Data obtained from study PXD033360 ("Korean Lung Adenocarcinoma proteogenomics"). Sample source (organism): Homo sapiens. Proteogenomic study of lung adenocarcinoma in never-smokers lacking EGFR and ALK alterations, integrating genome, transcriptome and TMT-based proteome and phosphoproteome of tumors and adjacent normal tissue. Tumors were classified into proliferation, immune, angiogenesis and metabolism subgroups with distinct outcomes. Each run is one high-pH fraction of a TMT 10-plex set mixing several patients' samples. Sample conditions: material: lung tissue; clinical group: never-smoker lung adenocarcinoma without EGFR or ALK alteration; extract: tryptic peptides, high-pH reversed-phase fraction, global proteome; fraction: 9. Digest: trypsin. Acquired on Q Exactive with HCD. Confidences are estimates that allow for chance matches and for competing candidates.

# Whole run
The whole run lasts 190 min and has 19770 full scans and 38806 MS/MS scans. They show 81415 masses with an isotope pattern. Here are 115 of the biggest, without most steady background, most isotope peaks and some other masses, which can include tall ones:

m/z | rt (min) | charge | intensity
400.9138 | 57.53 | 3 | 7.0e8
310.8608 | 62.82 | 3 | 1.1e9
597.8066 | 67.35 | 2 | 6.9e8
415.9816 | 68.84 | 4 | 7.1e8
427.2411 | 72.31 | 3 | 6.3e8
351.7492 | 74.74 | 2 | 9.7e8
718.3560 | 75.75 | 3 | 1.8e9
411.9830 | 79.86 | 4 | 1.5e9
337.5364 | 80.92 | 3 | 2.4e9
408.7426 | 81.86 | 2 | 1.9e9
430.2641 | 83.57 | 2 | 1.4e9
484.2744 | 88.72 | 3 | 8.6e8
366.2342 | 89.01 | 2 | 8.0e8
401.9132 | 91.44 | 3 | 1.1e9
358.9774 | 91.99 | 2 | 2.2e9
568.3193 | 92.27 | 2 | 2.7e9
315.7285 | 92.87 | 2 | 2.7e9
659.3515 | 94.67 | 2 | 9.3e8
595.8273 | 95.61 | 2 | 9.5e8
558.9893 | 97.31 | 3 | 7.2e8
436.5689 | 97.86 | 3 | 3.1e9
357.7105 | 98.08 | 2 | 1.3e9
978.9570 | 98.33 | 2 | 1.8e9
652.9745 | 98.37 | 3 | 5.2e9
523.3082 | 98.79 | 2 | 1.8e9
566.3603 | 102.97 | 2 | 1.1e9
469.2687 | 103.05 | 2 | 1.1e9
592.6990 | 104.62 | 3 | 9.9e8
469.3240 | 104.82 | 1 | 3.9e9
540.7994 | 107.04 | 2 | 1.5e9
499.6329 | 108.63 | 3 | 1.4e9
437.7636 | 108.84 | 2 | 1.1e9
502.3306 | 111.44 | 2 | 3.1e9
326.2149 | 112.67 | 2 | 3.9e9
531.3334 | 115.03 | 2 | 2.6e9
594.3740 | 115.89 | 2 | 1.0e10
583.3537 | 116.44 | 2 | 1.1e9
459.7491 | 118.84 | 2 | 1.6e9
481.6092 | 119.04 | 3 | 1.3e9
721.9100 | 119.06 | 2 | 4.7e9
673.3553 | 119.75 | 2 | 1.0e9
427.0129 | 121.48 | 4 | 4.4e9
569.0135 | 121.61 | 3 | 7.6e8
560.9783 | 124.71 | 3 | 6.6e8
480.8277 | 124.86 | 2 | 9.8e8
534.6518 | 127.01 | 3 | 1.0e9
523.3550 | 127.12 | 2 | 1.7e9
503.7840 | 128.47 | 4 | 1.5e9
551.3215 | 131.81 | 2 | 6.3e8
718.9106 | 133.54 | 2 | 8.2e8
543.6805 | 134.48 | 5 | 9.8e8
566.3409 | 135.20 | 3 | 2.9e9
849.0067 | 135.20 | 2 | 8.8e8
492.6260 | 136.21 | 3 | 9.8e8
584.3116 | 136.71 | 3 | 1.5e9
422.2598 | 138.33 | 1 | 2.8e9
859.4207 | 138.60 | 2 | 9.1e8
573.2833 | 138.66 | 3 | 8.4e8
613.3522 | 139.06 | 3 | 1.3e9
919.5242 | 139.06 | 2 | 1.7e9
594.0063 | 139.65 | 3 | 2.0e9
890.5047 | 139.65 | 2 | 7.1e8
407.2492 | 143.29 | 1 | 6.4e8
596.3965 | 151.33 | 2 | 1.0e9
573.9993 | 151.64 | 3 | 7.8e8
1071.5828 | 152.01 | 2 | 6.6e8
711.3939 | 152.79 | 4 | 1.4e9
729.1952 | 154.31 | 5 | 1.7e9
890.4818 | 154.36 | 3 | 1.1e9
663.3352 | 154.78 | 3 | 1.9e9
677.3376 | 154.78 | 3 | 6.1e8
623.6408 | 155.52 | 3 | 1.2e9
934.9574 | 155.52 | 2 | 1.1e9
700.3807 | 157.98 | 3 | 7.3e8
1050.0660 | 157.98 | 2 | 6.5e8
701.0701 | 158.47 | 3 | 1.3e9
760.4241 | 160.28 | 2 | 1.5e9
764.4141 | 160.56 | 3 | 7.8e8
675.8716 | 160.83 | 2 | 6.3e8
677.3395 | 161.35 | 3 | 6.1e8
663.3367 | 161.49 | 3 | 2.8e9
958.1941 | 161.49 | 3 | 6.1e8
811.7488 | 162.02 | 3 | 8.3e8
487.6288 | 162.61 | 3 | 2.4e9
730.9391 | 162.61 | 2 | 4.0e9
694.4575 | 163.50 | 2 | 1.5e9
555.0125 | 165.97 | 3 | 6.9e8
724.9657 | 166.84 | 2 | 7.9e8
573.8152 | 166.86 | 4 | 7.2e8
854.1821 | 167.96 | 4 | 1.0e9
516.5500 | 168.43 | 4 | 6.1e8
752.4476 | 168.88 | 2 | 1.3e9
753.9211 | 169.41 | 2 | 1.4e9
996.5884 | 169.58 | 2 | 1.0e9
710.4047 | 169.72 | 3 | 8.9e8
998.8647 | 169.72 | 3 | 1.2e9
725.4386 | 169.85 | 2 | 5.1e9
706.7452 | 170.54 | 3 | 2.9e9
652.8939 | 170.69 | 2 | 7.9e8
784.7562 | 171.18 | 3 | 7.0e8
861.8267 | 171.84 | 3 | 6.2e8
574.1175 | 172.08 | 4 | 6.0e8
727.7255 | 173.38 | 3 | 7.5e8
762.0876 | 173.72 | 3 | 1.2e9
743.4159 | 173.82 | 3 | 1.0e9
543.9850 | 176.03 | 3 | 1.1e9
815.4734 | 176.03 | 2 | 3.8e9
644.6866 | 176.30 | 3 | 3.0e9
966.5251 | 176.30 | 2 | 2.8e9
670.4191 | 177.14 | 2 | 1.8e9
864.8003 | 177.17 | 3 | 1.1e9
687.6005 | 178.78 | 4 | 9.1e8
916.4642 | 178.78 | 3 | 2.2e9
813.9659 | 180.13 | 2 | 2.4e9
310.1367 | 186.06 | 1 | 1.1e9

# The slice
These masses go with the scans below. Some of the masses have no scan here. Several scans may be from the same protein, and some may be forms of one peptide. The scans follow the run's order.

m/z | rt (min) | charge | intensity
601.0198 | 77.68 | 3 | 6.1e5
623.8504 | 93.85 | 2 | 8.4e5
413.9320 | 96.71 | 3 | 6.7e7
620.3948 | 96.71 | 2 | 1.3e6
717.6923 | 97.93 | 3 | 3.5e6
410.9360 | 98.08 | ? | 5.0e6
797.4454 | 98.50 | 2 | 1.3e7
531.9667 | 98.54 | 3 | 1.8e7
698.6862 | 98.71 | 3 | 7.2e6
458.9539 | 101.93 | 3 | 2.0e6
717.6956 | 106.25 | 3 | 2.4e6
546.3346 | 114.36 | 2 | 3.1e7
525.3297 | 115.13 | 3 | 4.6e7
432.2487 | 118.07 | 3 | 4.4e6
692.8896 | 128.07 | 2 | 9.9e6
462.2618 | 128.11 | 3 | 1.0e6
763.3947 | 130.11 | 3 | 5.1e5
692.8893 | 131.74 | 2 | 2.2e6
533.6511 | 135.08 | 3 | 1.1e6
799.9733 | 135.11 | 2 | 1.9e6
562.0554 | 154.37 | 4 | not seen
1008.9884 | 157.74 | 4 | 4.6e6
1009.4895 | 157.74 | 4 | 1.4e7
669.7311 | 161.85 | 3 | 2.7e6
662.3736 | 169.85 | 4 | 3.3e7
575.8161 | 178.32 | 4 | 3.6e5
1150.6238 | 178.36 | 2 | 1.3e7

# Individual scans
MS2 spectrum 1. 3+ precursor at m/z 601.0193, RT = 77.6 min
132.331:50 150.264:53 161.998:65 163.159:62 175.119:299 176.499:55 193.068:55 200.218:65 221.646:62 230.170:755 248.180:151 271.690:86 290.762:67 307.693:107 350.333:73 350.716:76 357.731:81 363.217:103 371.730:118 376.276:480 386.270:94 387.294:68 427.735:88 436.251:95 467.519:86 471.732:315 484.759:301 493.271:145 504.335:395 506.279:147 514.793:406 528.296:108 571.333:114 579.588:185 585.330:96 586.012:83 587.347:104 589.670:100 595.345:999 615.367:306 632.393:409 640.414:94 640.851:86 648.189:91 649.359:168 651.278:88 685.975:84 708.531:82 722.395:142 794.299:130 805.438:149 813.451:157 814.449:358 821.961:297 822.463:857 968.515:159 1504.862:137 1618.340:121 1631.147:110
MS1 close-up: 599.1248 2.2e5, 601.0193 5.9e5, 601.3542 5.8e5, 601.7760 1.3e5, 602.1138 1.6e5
First choice: [+229.1629]-RRAEENALQQK[+229.1629]
Match confidence: 99%
From: Desmoplakin (DSP, P15924)
Matched peaks:
595.345: prec-NH3^3
230.170: tag ion
376.276: y1
632.393: y3
504.335: y2
615.367: y3-NH3
484.759: b6-NH3^2
649.359: b9^2
968.515: b6-NH3
493.271: b6^2
371.730: b4^2
363.217: b4-NH3^2
585.330: b8^2
436.251: b5^2
386.270: b1
427.735: b5-NH3^2
271.690: b2^2
640.851: b9-NH3^2

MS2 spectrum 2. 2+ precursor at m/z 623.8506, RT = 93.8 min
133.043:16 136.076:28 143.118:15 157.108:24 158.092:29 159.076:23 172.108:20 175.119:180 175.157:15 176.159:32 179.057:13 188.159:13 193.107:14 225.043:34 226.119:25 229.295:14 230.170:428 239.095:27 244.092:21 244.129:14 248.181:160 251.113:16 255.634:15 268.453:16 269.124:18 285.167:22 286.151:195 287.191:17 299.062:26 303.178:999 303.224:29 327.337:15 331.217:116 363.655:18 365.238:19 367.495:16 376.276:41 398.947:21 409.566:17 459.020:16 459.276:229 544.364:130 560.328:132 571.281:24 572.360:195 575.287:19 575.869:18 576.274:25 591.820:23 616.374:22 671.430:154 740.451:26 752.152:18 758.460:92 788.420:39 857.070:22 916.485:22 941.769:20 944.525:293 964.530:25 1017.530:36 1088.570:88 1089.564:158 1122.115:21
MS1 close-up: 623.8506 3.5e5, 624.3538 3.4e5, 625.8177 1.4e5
First choice: [+229.1629]-TQIVSADQR
Match confidence: 99%
From: Unconventional myosin-Vb (MYO5B, Q9ULV0)
Matched peaks:
303.178: y2
230.170: tag ion
944.525: b7
459.276: b2
286.151: y2-NH3
572.360: b3
175.119: y1
671.430: b4
544.364: a3
331.217: b1
758.460: b5
788.420: y7
158.092: y1-NH3
303.224: a1
740.451: b5-H2O
576.274: y5
157.108: y1-H2O
159.076: internal SA
285.167: y2-H2O
916.485: y8
244.092: internal DQ

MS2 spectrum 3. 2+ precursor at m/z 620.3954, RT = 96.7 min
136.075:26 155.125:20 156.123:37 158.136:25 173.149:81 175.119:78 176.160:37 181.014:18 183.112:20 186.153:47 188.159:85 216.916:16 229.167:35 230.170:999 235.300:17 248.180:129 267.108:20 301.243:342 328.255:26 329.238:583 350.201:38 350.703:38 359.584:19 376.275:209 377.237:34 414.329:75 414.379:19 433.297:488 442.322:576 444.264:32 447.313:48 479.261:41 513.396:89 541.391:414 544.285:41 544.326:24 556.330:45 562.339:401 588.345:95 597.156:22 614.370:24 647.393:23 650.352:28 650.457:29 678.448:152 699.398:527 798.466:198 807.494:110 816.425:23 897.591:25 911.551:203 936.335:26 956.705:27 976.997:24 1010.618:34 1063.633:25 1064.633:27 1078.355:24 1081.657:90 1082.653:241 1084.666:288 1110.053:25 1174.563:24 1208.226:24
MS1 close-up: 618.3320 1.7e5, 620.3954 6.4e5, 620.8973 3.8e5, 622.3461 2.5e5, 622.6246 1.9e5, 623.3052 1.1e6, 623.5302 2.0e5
First choice: [+229.1629]-VLVHEGK[+229.1629]
Match confidence: 99%
From: Thrombospondin-2 (THBS2, P35442)
Matched peaks:
230.170: tag ion
329.238: b1
442.322: b2
699.398: y4
433.297: y2
541.391: b3
562.339: y3
301.243: a1
376.275: y1
911.551: y6
798.466: y5
678.448: b4
807.494: b5
513.396: a3
414.329: a2
479.261: internal LVHE
350.201: y4^2
650.457: a4
544.326: y3-H2O
267.108: internal HE

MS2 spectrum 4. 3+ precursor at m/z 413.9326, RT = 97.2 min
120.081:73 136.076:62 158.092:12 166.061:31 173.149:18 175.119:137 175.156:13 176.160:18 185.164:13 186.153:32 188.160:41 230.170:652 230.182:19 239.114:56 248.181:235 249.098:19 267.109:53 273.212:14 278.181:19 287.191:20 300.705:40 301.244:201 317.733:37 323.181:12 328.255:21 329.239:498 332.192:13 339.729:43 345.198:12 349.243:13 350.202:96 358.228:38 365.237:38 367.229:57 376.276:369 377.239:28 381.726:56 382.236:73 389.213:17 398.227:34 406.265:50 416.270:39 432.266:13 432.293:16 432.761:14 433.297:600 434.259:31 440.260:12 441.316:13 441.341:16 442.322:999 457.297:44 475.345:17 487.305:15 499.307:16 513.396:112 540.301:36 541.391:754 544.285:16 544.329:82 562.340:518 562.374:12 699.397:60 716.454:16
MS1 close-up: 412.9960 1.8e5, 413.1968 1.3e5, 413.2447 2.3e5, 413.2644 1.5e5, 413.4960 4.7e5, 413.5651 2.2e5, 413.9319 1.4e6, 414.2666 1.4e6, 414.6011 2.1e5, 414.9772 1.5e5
Same neutral mass as scan 3, in a different charge state and at about the same time. Shared peaks include that scan's b1, b2, b3, y1, y2, y3, y4 and y4^2.
First choice: [+229.1629]-VLVHEGK[+229.1629]
Match confidence: 99%
From: Thrombospondin-2 (THBS2, P35442)
Matched peaks:
442.322: b2
541.391: b3
230.170: tag ion
433.297: y2
562.340: y3
329.239: b1
376.276: y1
301.244: a1
513.396: a3
350.202: y4^2
544.329: y3-H2O
699.397: y4
239.114: internal HE-CO
267.109: internal HE
339.729: b4^2
416.270: y2-NH3
249.098: internal HE-H2O
432.761: b6^2

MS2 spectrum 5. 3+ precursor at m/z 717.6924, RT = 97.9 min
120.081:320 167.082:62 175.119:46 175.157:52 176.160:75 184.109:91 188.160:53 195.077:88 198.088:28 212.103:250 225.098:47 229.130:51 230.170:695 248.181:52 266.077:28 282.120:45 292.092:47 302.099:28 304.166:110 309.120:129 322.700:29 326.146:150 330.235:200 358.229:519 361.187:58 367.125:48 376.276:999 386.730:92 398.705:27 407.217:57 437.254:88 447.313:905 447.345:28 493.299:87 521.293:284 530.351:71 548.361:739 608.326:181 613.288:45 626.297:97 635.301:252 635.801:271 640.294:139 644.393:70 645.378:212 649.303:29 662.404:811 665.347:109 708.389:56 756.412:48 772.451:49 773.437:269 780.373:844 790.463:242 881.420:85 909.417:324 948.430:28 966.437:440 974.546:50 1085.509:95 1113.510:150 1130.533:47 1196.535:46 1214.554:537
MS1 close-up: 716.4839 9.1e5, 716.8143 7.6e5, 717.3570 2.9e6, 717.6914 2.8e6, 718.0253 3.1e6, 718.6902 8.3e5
First choice: [+229.1629]-QYSGDEGFM[+15.9949]TQNTAK[+229.1629]
Match confidence: 90%
From: Unconventional myosin-Vb (MYO5B, Q9ULV0)
Matched peaks:
376.276: y1
447.313: y2
780.373: b5
662.404: y4
548.361: y3
230.170: tag ion
358.229: b1
966.437: b7
909.417: b6
120.081: F immonium
521.293: b2
773.437: y5-NH3
790.463: y5
645.378: y4-NH3
330.235: a1
608.326: b3
1113.510: b8
665.347: b4
1085.509: a8
386.730: y5-H2O^2
437.254: y6-H2O^2
493.299: a2
881.420: a6
530.351: y3-H2O
644.393: y4-H2O
974.546: y7-CH4SO
772.451: y5-H2O
1196.535: b9-CH4SO
322.700: y4-H2O^2
302.099: internal GDE
948.430: b7-H2O

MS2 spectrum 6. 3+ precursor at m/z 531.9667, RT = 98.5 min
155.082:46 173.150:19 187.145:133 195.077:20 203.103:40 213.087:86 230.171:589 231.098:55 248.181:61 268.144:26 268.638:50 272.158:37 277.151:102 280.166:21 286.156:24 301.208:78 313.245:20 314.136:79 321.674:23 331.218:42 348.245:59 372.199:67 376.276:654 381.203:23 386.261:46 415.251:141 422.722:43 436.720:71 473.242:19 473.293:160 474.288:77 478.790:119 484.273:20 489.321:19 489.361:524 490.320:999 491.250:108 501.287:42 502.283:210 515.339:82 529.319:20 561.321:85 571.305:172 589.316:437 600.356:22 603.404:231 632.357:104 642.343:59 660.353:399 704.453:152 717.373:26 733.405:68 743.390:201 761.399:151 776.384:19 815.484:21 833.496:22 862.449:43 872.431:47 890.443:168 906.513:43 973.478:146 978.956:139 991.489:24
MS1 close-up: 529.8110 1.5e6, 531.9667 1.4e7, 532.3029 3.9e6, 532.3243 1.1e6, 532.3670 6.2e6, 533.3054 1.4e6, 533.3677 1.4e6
First choice: [+229.1629]-ANSSATETINK[+229.1629]
Match confidence: 99%
From: Desmoplakin (DSP, P15924)
Matched peaks:
490.320: y2
376.276: y1
230.171: tag ion
589.316: b4
660.353: b5
603.404: y3
502.283: b3
743.390: b6-H2O
571.305: b4-H2O
890.443: b7
473.293: y2-NH3
704.453: y4
761.399: b6
973.478: b8-H2O
415.251: b2
632.357: a5
213.087: internal TE-H2O
561.321: a4
301.208: b1
474.288: a3
733.405: a6
642.343: b5-H2O
231.098: internal TE
872.431: b7-H2O
862.449: a7
203.103: internal TE-CO
991.489: b8
833.496: y5
815.484: y5-H2O
484.273: b3-H2O

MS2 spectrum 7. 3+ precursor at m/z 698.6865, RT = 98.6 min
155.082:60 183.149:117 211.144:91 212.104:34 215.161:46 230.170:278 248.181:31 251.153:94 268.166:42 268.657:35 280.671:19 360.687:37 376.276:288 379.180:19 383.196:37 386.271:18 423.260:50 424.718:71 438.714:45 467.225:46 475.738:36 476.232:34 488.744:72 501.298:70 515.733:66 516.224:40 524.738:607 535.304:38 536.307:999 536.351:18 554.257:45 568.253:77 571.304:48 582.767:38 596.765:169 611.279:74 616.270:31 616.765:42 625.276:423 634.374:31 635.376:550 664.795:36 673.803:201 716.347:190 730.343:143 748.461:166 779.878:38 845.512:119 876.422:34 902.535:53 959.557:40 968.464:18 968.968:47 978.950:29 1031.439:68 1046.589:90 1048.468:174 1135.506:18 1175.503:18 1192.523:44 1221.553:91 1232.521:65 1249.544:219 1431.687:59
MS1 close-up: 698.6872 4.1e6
First choice: [+229.1629]-RDSC[+57.0215]QGDSGGPLVC[+57.0215]K[+229.1629]
Match confidence: 99%
From: Tryptase beta-2 (TPSB2, P20231) (or a close relative)
Matched peaks:
536.307: y2
524.738: b7^2
635.376: y3
625.276: b10^2
376.276: y1
230.170: tag ion
1249.544: b10
673.803: b11^2
1048.468: b7
596.765: b9^2
748.461: y4
730.343: b12^2
845.512: y5
183.149: internal PL-CO
251.153: b2^2
211.144: internal PL
1221.553: a10
1046.589: y8
568.253: b8^2
501.298: b2
1031.439: b7-NH3
515.733: b7-H2O^2
1232.521: b10-NH3
155.082: internal GP
902.535: y6
423.260: y5^2
571.304: b3-NH3
467.225: b6^2
438.714: b5^2
1192.523: b9
268.166: internal GPL
616.765: b10-NH3^2
959.557: y7
516.224: b7-NH3^2
779.878: b13^2
664.795: b11-H2O^2
268.657: y2^2
876.422: b5
212.104: internal GGP
616.270: b10-H2O^2
386.271: b1
1175.503: b9-NH3
1135.506: b8

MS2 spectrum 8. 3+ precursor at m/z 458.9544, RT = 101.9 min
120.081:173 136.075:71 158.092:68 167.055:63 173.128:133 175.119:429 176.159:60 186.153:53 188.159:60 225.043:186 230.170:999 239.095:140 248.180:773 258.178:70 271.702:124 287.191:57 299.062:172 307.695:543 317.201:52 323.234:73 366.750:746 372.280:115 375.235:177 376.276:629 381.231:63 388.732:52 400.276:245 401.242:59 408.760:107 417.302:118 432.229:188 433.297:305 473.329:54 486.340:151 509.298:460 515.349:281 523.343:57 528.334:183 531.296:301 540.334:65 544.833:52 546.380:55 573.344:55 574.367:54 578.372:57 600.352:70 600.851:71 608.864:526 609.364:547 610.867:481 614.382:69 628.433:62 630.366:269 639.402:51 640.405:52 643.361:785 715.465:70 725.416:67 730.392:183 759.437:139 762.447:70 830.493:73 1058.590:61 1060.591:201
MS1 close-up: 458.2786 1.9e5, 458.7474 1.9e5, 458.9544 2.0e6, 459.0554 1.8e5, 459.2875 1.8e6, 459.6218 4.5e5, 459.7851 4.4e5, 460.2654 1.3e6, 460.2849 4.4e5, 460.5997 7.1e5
First choice: [+229.1629]-GLQDSIRK[+229.1629]
Match confidence: 98%
From: Desmoplakin (DSP, P15924)
Matched peaks:
230.170: tag ion
643.361: b4
366.750: y4^2
376.276: y1
515.349: y2-NH3
400.276: b2
528.334: b3
730.392: b5
372.280: a2
323.234: y3^2
830.493: y5-NH3
715.465: y4-NH3
258.178: y2-NH3^2
628.433: y3-NH3
287.191: b1
544.833: y7^2

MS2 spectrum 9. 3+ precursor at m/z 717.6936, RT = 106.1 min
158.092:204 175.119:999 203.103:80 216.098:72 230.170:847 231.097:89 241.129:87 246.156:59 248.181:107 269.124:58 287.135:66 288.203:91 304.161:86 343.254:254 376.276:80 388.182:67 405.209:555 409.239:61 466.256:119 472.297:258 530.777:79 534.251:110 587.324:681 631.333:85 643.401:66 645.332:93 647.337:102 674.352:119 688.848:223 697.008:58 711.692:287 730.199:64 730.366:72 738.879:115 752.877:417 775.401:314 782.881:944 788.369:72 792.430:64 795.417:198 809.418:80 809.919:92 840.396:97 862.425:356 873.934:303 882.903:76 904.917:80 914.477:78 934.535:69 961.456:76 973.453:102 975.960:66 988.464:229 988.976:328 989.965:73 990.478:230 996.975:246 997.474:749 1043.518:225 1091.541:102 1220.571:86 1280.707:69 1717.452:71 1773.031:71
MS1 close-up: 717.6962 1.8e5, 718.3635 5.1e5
First choice: [+229.1629]-LEDSTRETQSQLETER
Match confidence: 99%
From: Desmoplakin (DSP, P15924)
Matched peaks:
175.119: y1
782.881: y13^2
230.170: tag ion
587.324: b3
405.209: y3
752.877: b11^2
862.425: y7
988.976: b15^2
775.401: b5
873.934: b13^2
711.692: prec-H2O^3
472.297: b2
343.254: b1
990.478: y8
1043.518: b7-NH3
688.848: b10^2
158.092: y1-NH3
466.256: b6^2
674.352: b4
534.251: y4
1091.541: y9
973.453: y8-NH3
647.337: y5
840.396: y14^2
645.332: b9^2
809.919: b12^2 isotope
231.097: internal ET
304.161: y2
1220.571: y10
904.917: y15^2
203.103: internal ET-CO
809.418: b12^2
530.777: b7^2
914.477: b6-NH3
216.098: internal QS
730.366: y12-H2O^2
388.182: y3-NH3
287.135: y2-NH3

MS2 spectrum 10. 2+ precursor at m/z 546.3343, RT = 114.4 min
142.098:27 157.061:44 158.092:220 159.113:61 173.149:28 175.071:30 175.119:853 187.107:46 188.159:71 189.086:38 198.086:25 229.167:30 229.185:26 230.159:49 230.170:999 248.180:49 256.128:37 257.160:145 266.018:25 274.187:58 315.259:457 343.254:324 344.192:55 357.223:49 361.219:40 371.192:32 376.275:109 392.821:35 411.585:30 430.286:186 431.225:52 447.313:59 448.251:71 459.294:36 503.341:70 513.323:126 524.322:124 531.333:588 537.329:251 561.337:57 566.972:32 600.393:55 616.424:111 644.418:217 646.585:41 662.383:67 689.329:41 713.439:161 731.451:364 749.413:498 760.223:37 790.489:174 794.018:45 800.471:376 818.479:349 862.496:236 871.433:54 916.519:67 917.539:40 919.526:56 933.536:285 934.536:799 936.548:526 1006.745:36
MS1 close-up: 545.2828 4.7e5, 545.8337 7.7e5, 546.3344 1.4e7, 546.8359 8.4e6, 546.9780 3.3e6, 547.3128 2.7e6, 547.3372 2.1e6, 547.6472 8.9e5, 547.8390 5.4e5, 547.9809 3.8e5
First choice: [+229.1629]-ISTISSVR
Match confidence: 99%
From: Desmoplakin (DSP, P15924)
Matched peaks:
230.170: tag ion
175.119: y1
531.333: b3
749.413: y7
315.259: a1
800.471: b6-H2O
731.451: b5
818.479: b6
343.254: b1
537.329: prec-H2O^2
158.092: y1-NH3
644.418: b4
430.286: b2
790.489: a6
713.439: b5-H2O
257.160: y2-NH3
513.323: b3-H2O
616.424: a4
448.251: y4
503.341: a3
662.383: y6
159.113: internal SV-CO
274.187: y2
561.337: y5
344.192: y3-NH3
431.225: y4-NH3
187.107: internal SV
157.061: internal SS-H2O
361.219: y3
189.086: internal ST
175.071: internal SS

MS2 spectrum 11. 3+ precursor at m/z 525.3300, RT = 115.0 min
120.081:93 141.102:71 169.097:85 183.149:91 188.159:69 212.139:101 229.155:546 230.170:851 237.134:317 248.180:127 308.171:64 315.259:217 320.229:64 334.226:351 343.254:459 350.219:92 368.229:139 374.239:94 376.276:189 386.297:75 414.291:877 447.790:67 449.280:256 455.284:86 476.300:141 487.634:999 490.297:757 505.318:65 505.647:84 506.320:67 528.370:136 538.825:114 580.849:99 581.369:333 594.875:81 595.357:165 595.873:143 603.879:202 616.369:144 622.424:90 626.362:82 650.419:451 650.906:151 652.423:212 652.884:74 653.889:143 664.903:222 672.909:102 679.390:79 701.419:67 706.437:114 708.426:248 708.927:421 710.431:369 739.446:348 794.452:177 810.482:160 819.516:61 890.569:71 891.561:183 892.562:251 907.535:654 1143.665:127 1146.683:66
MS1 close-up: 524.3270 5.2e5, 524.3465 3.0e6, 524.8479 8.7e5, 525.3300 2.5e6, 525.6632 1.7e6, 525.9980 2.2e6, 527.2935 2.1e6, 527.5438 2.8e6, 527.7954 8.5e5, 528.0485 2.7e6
First choice: [+229.1629]-IAPRPASGPIRPI
Match confidence: 99%
From: Large ribosomal subunit protein eL13 (RPL13, P26373)
Matched peaks:
414.291: b2
230.170: tag ion
490.297: b8^2
907.535: y9
229.155: y2
343.254: b1
650.419: b4-NH3
334.226: b4^2
739.446: y7
664.903: b11-NH3^2
315.259: a1
810.482: y8
616.369: y12^2
368.229: y3-NH3
1143.665: y11-NH3
538.825: b9^2
580.849: y11^2
374.239: b5-NH3^2
169.097: internal AP
386.297: a2
141.102: internal AP-CO

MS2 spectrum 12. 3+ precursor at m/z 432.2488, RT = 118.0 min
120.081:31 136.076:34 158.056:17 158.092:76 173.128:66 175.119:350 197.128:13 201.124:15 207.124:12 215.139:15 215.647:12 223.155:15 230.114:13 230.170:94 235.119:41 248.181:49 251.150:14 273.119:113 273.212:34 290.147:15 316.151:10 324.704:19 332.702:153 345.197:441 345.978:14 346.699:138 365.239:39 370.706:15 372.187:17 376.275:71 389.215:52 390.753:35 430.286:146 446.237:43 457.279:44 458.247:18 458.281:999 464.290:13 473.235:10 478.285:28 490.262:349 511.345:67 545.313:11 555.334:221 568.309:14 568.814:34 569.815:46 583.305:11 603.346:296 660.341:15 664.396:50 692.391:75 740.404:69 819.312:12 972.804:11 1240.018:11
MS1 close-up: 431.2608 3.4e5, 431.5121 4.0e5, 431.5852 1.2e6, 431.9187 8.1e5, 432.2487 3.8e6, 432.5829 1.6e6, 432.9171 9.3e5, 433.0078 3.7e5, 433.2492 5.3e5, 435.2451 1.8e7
First choice: [+229.1629]-DLPHITVDR
Match confidence: 99%
From: Matrilysin (MMP7, P09237)
Matched peaks:
458.281: b2
345.197: b1
175.119: y1
490.262: y4
603.346: y5
555.334: b3
430.286: a2
346.699: b4^2
273.119: y2-NH3
230.170: tag ion
158.092: y1-NH3
692.391: b4
740.404: y6
173.128: internal TV-CO
389.215: y3
664.396: a4
235.119: internal PH
372.187: y3-NH3
223.155: internal HI-CO
370.706: y6^2
215.139: internal IT
290.147: y2
201.124: internal TV
251.150: internal HI
197.128: internal IT-H2O
207.124: internal PH-CO
316.151: internal TVD
473.235: y4-NH3

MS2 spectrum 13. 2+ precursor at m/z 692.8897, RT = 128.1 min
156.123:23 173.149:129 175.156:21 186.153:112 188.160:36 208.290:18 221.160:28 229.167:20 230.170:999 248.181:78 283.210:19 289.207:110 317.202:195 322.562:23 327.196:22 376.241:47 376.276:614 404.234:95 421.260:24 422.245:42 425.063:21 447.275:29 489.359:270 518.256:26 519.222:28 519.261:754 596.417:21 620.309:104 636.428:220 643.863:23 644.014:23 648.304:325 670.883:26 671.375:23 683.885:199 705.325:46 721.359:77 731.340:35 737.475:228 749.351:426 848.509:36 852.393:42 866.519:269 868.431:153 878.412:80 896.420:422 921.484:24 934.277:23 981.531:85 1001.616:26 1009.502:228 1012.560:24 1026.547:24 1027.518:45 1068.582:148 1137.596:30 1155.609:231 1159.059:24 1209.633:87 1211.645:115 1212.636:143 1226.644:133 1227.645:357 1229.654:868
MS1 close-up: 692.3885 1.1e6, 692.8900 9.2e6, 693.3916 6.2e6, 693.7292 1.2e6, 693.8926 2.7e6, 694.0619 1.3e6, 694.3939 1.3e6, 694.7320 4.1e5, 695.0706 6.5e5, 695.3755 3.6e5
First choice: [+229.1629]-SSDETFLK[+229.1629]
Match confidence: 99%
From: Transmembrane glycoprotein NMB (GPNMB, Q14956)
Matched peaks:
230.170: tag ion
519.261: b3
376.276: y1
749.351: b5
896.420: b6
648.304: b4
489.359: y2
866.519: y5
1009.502: b7
737.475: y4
636.428: y3
683.885: prec-H2O^2
317.202: b1
868.431: a6
1068.582: y7
289.207: a1
620.309: a4
404.234: b2
878.412: b6-H2O
721.359: a5
376.241: a2
848.509: y5-H2O
731.340: b5-H2O

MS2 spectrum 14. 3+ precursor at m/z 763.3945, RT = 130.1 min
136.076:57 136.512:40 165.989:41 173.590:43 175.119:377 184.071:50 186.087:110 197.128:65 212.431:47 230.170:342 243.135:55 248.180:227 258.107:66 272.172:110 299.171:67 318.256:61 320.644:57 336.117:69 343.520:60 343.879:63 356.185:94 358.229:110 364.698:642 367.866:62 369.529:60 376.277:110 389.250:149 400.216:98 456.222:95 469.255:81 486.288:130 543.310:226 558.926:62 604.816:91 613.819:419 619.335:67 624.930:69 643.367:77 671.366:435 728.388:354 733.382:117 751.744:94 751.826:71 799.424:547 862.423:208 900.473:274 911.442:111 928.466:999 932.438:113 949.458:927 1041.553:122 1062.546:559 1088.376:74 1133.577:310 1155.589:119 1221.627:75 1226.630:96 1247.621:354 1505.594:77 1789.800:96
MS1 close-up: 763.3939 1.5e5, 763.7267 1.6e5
First choice: [+229.1629]-QQGQGAEINAISENTETLR
Match confidence: 99%
From: Thrombospondin-2 (THBS2, P35442)
Matched peaks:
928.466: b7
949.458: y8
1062.546: y9
799.424: b6
671.366: b4
175.119: y1
1247.621: y11
728.388: b5
230.170: tag ion
1133.577: y10
900.473: a7
543.310: b3
862.423: y7
389.250: y3
486.288: b2
1041.553: b8
1155.589: b9
733.382: y6
932.438: y8-NH3
911.442: b7-NH3
186.087: internal QG
358.229: b1
1226.630: b10
469.255: b2-NH3
643.367: a4
299.171: internal INA
619.335: y5
258.107: internal GAE
243.135: internal EI

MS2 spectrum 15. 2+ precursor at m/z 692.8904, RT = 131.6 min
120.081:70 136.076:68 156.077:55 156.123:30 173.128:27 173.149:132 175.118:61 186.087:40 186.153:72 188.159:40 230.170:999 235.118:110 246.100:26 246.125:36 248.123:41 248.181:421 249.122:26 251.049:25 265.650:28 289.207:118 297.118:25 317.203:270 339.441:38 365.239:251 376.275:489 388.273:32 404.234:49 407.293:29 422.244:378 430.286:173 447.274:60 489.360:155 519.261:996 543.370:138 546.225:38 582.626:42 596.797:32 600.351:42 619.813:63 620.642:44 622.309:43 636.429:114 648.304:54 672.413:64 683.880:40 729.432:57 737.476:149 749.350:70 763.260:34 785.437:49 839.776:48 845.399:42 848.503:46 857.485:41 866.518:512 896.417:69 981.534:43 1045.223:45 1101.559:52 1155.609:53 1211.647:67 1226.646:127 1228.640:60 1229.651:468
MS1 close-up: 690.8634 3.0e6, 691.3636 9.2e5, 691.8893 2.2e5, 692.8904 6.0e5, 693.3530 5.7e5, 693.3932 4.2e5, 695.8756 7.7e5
The same precursor as scan 13, but 3 min later. Recurring here: that scan's b4, b5, b6, y1, y2, y3, y4 and y5.
First choice: [+229.1629]-SSDETFLK[+229.1629]
Match confidence: 99%
From: Transmembrane glycoprotein NMB (GPNMB, Q14956)
Matched peaks:
230.170: tag ion
519.261: b3
866.518: y5
376.275: y1
317.203: b1
489.360: y2
737.476: y4
289.207: a1
636.429: y3
120.081: F immonium
749.350: b5
896.417: b6
648.304: b4
404.234: b2
848.503: y5-H2O
683.880: prec-H2O^2

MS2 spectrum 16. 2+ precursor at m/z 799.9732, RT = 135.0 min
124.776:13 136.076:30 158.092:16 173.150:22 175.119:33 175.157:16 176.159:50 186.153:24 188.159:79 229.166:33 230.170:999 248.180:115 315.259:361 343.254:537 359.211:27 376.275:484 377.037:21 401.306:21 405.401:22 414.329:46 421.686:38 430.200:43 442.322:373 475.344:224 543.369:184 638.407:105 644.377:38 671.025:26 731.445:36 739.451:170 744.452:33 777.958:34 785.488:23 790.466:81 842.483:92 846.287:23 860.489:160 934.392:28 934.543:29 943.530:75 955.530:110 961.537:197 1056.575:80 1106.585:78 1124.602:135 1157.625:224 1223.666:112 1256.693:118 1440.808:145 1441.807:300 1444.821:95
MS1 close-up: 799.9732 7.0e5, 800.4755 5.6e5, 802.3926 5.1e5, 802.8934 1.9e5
First choice: [+229.1629]-LVTTSETYVK[+229.1629]
Match confidence: 99%
From: Unconventional myosin-Vb (MYO5B, Q9ULV0)
Matched peaks:
230.170: tag ion
343.254: b1
376.275: y1
442.322: b2
315.259: a1
475.344: y2
1157.625: y8
961.537: b7
543.369: b3
739.451: y4
860.489: b6
1124.602: b8
1256.693: y9
1223.666: b9
955.530: y6
638.407: y3
842.483: b6-H2O
1056.575: y7
1106.585: b8-H2O
943.530: b7-H2O
414.329: a2
731.445: b5
136.076: Y immonium

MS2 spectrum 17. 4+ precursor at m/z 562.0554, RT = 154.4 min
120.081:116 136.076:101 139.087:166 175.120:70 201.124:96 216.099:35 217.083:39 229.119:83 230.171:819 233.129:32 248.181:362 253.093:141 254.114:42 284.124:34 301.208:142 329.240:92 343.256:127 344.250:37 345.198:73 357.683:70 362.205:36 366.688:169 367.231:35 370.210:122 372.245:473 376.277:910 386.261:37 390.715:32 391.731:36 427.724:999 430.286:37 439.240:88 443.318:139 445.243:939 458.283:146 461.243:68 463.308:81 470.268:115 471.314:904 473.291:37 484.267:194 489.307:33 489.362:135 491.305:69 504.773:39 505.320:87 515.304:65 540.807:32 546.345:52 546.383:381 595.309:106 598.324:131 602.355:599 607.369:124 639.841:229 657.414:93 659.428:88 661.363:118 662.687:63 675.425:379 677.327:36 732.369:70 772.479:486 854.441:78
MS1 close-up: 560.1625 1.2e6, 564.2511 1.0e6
First choice: [+229.1629]-AAVMHDILDM[+15.9949]MPEGIK[+229.1629]
Match confidence: 65%
Close rivals: [+229.1629]-AAVMHDILDMM[+15.9949]PEGIK[+229.1629] (25%)
From: Pre-mRNA-processing-splicing factor 8 (PRPF8, Q6P2Q9)
Matched peaks, taking the likeliest candidate:
427.724: b6^2
376.277: y1
471.314: b3
230.171: tag ion
602.355: b4
772.479: y5
372.245: b2
546.383: y3
675.425: y4
639.841: y9^2
484.267: b7^2
301.208: b1
253.093: internal HD
443.318: a3
489.362: y2
598.324: b9^2
370.210: b5^2
201.124: internal DI-CO
657.414: y4-H2O
229.119: internal DI
854.441: b6
344.250: a2
284.124: internal PEG
540.807: b8^2

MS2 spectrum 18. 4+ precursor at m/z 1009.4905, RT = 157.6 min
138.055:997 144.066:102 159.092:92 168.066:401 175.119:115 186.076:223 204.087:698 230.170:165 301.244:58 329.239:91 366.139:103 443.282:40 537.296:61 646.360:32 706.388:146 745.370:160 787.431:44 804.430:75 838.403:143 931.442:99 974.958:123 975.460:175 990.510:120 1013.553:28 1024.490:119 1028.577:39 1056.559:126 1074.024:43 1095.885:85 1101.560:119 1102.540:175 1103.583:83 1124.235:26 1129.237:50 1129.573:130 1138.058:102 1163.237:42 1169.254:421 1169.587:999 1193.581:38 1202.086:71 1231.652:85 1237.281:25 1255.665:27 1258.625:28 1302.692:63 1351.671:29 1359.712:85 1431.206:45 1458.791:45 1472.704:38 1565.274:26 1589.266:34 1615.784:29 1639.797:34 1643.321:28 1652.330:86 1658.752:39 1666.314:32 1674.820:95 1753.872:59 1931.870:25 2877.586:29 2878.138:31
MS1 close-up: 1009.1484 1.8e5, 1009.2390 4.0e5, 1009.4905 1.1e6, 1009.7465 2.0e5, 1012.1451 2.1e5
First choice: [+229.1629]-VN[+730.2644]GTWLQAGVVSWGEGC[+57.0215]AQPNRPGIYTR with an M+2 precursor
Match confidence: 90%
From: Tryptase beta-2 (TPSB2, P20231) (or a close relative)
Matched peaks:
1169.587: Y1^3 isotope
138.055: HexNAc fragment
204.087: HexNAc
1169.254: Y1^3
168.066: HexNAc-2H2O
186.076: HexNAc-H2O
975.460: y17^2 isotope
1102.540: y20^2
230.170: tag ion
745.370: y13^2
706.388: y6
838.403: y15^2
1056.559: y9-NH3
974.958: y17^2
1101.560: Y0^3
1024.490: y18^2
175.119: y1
366.139: HexHexNAc
1138.058: y21^2
144.066: HexNAc fragment
931.442: y16^2
159.092: W immonium
329.239: b1
1202.086: y22^2
537.296: y9^2
301.244: a1
787.431: b5
1074.024: y19^2
443.282: b2
1028.577: b7
1472.704: y13-NH3
1193.581: y22-NH3^2
1351.671: y24^2
1258.625: y23^2
1255.665: y11-NH3
1931.870: y17-NH3

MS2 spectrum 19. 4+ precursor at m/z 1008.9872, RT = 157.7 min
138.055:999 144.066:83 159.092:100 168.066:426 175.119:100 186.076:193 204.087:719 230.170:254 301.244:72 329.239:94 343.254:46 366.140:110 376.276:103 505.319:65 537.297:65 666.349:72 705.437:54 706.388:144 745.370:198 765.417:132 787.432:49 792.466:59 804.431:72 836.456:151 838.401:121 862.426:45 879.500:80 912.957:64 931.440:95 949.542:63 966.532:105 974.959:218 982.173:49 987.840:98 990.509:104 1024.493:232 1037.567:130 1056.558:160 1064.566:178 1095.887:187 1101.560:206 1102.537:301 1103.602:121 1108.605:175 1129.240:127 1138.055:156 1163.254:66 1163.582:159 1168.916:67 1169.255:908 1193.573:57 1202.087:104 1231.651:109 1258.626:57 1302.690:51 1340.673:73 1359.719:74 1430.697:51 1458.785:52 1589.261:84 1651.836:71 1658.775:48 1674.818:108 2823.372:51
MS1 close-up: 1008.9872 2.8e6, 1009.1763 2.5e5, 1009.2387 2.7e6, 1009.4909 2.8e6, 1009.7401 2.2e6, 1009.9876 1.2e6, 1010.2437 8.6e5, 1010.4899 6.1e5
First choice: [+229.1629]-VN[+730.2644]GTWLQAGVVSWGEGC[+57.0215]AQPNRPGIYTR
Match confidence: 90%
From: Tryptase beta-2 (TPSB2, P20231) (or a close relative)
Matched peaks:
138.055: HexNAc fragment
1169.255: Y1^3
204.087: HexNAc
168.066: HexNAc-2H2O
1102.537: y20^2
230.170: tag ion
1024.493: y18^2
974.959: y17^2
1101.560: Y0^3
745.370: y13^2
186.076: HexNAc-H2O
1056.558: y9-NH3
1138.055: y21^2
706.388: y6
838.401: y15^2
366.140: HexHexNAc
1202.087: y22^2
159.092: W immonium
175.119: y1
931.440: y16^2
329.239: b1
144.066: HexNAc fragment
301.244: a1
1651.836: Y0^2
537.297: y9^2
1193.573: y22-NH3^2
1258.626: y23^2
1430.697: y26^2
787.432: b5
1658.775: y15-NH3

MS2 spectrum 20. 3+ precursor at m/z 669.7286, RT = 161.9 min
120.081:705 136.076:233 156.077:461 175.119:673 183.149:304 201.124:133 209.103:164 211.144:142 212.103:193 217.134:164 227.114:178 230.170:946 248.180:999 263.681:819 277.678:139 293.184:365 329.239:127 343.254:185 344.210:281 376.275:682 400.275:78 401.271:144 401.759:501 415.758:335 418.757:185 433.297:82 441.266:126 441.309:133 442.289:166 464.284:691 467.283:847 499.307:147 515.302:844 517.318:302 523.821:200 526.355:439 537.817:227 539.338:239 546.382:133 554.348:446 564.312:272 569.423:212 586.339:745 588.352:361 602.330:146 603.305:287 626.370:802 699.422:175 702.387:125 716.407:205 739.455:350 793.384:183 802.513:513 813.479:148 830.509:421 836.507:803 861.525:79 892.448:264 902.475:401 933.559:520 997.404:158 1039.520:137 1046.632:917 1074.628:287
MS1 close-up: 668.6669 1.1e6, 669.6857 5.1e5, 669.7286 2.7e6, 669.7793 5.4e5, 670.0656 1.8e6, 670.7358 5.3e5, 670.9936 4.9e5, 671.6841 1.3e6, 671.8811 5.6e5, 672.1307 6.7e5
First choice: [+229.1629]-RFSPIPFPPLSYK[+229.1629]
Match confidence: 90%
From: Pre-mRNA-processing-splicing factor 8 (PRPF8, Q6P2Q9)
Matched peaks:
230.170: tag ion
1046.632: a7
467.283: y6^2
836.507: y5
626.370: y3
586.339: b8^2
120.081: F immonium
464.284: b6^2
376.275: y1
933.559: y6
802.513: a5
830.509: b5
739.455: y4
415.758: b5^2
1074.628: b7
539.338: y2
136.076: Y immonium
537.817: b7^2
418.757: y5^2
813.479: b5-NH3

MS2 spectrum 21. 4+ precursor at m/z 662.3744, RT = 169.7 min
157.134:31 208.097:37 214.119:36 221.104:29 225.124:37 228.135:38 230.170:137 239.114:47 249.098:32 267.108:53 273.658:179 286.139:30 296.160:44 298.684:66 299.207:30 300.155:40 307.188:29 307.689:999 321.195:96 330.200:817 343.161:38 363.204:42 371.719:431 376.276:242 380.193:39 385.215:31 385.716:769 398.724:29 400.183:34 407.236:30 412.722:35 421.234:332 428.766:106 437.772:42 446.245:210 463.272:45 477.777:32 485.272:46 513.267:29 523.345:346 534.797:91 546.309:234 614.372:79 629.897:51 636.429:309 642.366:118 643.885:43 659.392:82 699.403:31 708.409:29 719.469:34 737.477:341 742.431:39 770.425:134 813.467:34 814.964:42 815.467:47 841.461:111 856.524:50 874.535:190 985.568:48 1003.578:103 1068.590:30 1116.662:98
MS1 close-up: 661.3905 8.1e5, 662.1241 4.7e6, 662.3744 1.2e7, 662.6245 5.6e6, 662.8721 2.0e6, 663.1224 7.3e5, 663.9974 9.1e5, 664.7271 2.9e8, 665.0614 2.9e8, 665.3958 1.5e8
First choice: [+229.1629]-TDM[+15.9949]IQALGGVEGILEHTLFK[+229.1629]
Match confidence: 90%
From: Pre-mRNA-processing-splicing factor 8 (PRPF8, Q6P2Q9)
Matched peaks:
523.345: y2
737.477: y4
636.429: y3
376.276: y1
446.245: b2
874.535: y5
230.170: tag ion
770.425: b5-CH4SO
642.366: b4-CH4SO
841.461: b6-CH4SO
428.766: y5-H2O^2
1003.578: y6
1116.662: y7
856.524: y5-H2O
985.568: y6-H2O
815.467: y13^2 isotope
643.885: y9^2
814.964: y13^2
437.772: y5^2
300.155: internal EGI
380.193: internal LEH
228.135: internal LGG
343.161: internal GGVE
214.119: internal GGV
719.469: y4-H2O
699.403: y10-H2O^2
1068.590: b9-CH4SO
286.139: internal GVE
708.409: y10^2

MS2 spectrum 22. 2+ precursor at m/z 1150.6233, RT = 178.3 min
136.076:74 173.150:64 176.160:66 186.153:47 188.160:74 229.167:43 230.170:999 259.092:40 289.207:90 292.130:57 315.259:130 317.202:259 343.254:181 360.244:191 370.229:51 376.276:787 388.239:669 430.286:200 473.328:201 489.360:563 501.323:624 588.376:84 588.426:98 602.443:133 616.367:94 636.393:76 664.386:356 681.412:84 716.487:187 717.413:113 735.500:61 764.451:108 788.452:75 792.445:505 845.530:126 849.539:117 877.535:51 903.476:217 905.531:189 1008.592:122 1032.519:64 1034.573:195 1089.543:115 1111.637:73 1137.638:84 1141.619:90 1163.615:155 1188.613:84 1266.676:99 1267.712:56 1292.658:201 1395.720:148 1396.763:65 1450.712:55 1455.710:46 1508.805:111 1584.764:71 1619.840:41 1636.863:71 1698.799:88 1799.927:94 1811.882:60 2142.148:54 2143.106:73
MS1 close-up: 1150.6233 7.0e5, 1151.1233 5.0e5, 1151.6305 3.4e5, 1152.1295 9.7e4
First choice: [+229.1629]-SAIYQLEEEYENLLK[+229.1629]
Match confidence: 99%
From: Desmoplakin (DSP, P15924)
Matched peaks:
230.170: tag ion
376.276: y1
388.239: b2
501.323: b3
489.360: y2
792.445: b5
664.386: b4
317.202: b1
473.328: a3
1292.658: b9
1034.573: b7
360.244: a2
905.531: b6
716.487: y4
1163.615: b8
1395.720: y9
602.443: y3
845.530: y5
1008.592: y6
1508.805: y10
764.451: a5
1266.676: y8
1799.927: y12
289.207: a1
1141.619: prec-H2O^2
1698.799: b12
1137.638: y7
636.393: a4
136.076: Y immonium
1584.764: b11
1636.863: y11
1811.882: b13
292.130: internal YQ
877.535: a6
370.229: b2-H2O
1455.710: b10
1619.840: y11-NH3
259.092: internal EE

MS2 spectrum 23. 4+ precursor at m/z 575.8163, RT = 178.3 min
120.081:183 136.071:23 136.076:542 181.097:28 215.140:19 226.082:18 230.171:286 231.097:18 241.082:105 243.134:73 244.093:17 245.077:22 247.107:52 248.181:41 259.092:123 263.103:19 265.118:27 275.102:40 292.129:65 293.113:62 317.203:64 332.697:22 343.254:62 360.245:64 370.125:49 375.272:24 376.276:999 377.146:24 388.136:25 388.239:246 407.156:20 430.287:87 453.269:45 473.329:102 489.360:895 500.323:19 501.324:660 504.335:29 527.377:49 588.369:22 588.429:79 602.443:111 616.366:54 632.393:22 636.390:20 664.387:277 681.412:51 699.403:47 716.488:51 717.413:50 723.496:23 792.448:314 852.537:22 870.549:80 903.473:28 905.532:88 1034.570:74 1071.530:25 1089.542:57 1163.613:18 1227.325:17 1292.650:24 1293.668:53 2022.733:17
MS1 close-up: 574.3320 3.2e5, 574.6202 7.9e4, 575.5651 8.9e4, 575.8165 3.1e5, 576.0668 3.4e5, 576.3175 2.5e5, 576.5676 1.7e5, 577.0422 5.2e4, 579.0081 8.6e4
The same neutral mass as scan 22, at another charge and at about the same time. The peaks in common include scan 22's b6, b7, b8, b9, y1, y2, y3 and y4.
First choice: [+229.1629]-SAIYQLEEEYENLLK[+229.1629]
Match confidence: 99%
From: Desmoplakin (DSP, P15924)
Matched peaks:
376.276: y1
489.360: y2
501.324: b3
136.076: Y immonium
792.448: b5
230.171: tag ion
664.387: b4
388.239: b2
259.092: internal EE
602.443: y3
241.082: internal EE-H2O
473.329: a3
905.532: b6
1034.570: b7
243.134: internal LE
292.129: internal YQ
360.245: a2
317.203: b1
293.113: internal EY
716.488: y4
370.125: internal EEE-H2O
275.102: internal EY-H2O
265.118: internal EY-CO
388.136: internal EEE
1292.650: b9
636.390: a4
407.156: internal YEN
215.140: internal LE-CO
231.097: internal EE-CO
1163.613: b8
226.082: internal EN-H2O
244.093: internal EN

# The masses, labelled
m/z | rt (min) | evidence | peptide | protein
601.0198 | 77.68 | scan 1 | [+229.1629]-RRAEENALQQK[+229.1629] | DSP
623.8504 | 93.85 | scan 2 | [+229.1629]-TQIVSADQR | MYO5B
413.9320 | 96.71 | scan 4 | [+229.1629]-VLVHEGK[+229.1629] | THBS2
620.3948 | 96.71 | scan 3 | [+229.1629]-VLVHEGK[+229.1629] | THBS2
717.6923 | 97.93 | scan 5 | [+229.1629]-QYSGDEGFM[+15.9949]TQNTAK[+229.1629] | MYO5B
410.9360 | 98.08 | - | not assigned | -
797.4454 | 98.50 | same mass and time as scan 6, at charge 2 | [+229.1629]-ANSSATETINK[+229.1629] | DSP
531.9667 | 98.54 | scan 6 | [+229.1629]-ANSSATETINK[+229.1629] | DSP
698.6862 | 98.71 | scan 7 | [+229.1629]-RDSC[+57.0215]QGDSGGPLVC[+57.0215]K[+229.1629] | TPSB2 (or a close relative)
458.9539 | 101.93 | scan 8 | [+229.1629]-GLQDSIRK[+229.1629] | DSP
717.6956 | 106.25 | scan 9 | [+229.1629]-LEDSTRETQSQLETER | DSP
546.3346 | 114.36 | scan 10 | [+229.1629]-ISTISSVR | DSP
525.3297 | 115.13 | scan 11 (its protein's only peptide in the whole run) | [+229.1629]-IAPRPASGPIRPI | RPL13 (rests on one peptide)
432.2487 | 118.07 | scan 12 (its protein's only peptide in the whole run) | [+229.1629]-DLPHITVDR | MMP7 (rests on one peptide)
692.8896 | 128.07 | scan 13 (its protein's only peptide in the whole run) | [+229.1629]-SSDETFLK[+229.1629] | GPNMB (rests on one peptide)
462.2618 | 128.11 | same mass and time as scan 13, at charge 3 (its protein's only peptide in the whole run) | [+229.1629]-SSDETFLK[+229.1629] | GPNMB (rests on one peptide)
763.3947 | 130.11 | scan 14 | [+229.1629]-QQGQGAEINAISENTETLR | THBS2
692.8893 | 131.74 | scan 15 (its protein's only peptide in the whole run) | [+229.1629]-SSDETFLK[+229.1629] | GPNMB (rests on one peptide)
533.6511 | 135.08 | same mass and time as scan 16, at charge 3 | [+229.1629]-LVTTSETYVK[+229.1629] | MYO5B
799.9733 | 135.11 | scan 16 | [+229.1629]-LVTTSETYVK[+229.1629] | MYO5B
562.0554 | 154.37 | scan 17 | [+229.1629]-AAVMHDILDM[+15.9949]MPEGIK[+229.1629] (site uncertain) | PRPF8
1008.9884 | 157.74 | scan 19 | [+229.1629]-VN[+730.2644]GTWLQAGVVSWGEGC[+57.0215]AQPNRPGIYTR | TPSB2 (or a close relative)
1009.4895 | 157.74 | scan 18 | [+229.1629]-VN[+730.2644]GTWLQAGVVSWGEGC[+57.0215]AQPNRPGIYTR with an M+2 precursor | TPSB2 (or a close relative)
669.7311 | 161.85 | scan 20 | [+229.1629]-RFSPIPFPPLSYK[+229.1629] | PRPF8
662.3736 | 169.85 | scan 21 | [+229.1629]-TDM[+15.9949]IQALGGVEGILEHTLFK[+229.1629] | PRPF8
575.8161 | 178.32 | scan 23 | [+229.1629]-SAIYQLEEEYENLLK[+229.1629] | DSP
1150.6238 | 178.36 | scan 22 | [+229.1629]-SAIYQLEEEYENLLK[+229.1629] | DSP

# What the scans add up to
- Scans 1, 6, 8, 9, 10, 22 and 23: 6 peptides of Desmoplakin (DSP, P15924). These scans cover residues 246-260, 394-401, 1268-1278, 1517-1527, 1917-1932 and 2593-2600 of its 2871 residues.
- Scans 2, 5 and 16: 3 peptides of Unconventional myosin-Vb (MYO5B, Q9ULV0). These scans cover residues 381-390, 1266-1274 and 1562-1576 of its 1848 residues.
- Scans 3, 4 and 14: 2 peptides of Thrombospondin-2 (THBS2, P35442). These scans cover residues 227-245 and 1125-1131 of its 1172 residues.
- Scans 7, 18 and 19: 2 peptides of Tryptase beta-2 (TPSB2, P20231). These scans cover residues 217-259 of its 275 residues. Each could also come from a close relative.
- Scans 17, 20 and 21: 3 peptides of Pre-mRNA-processing-splicing factor 8 (PRPF8, Q6P2Q9). These scans cover residues 687-702, 821-833 and 1472-1491 of its 2335 residues.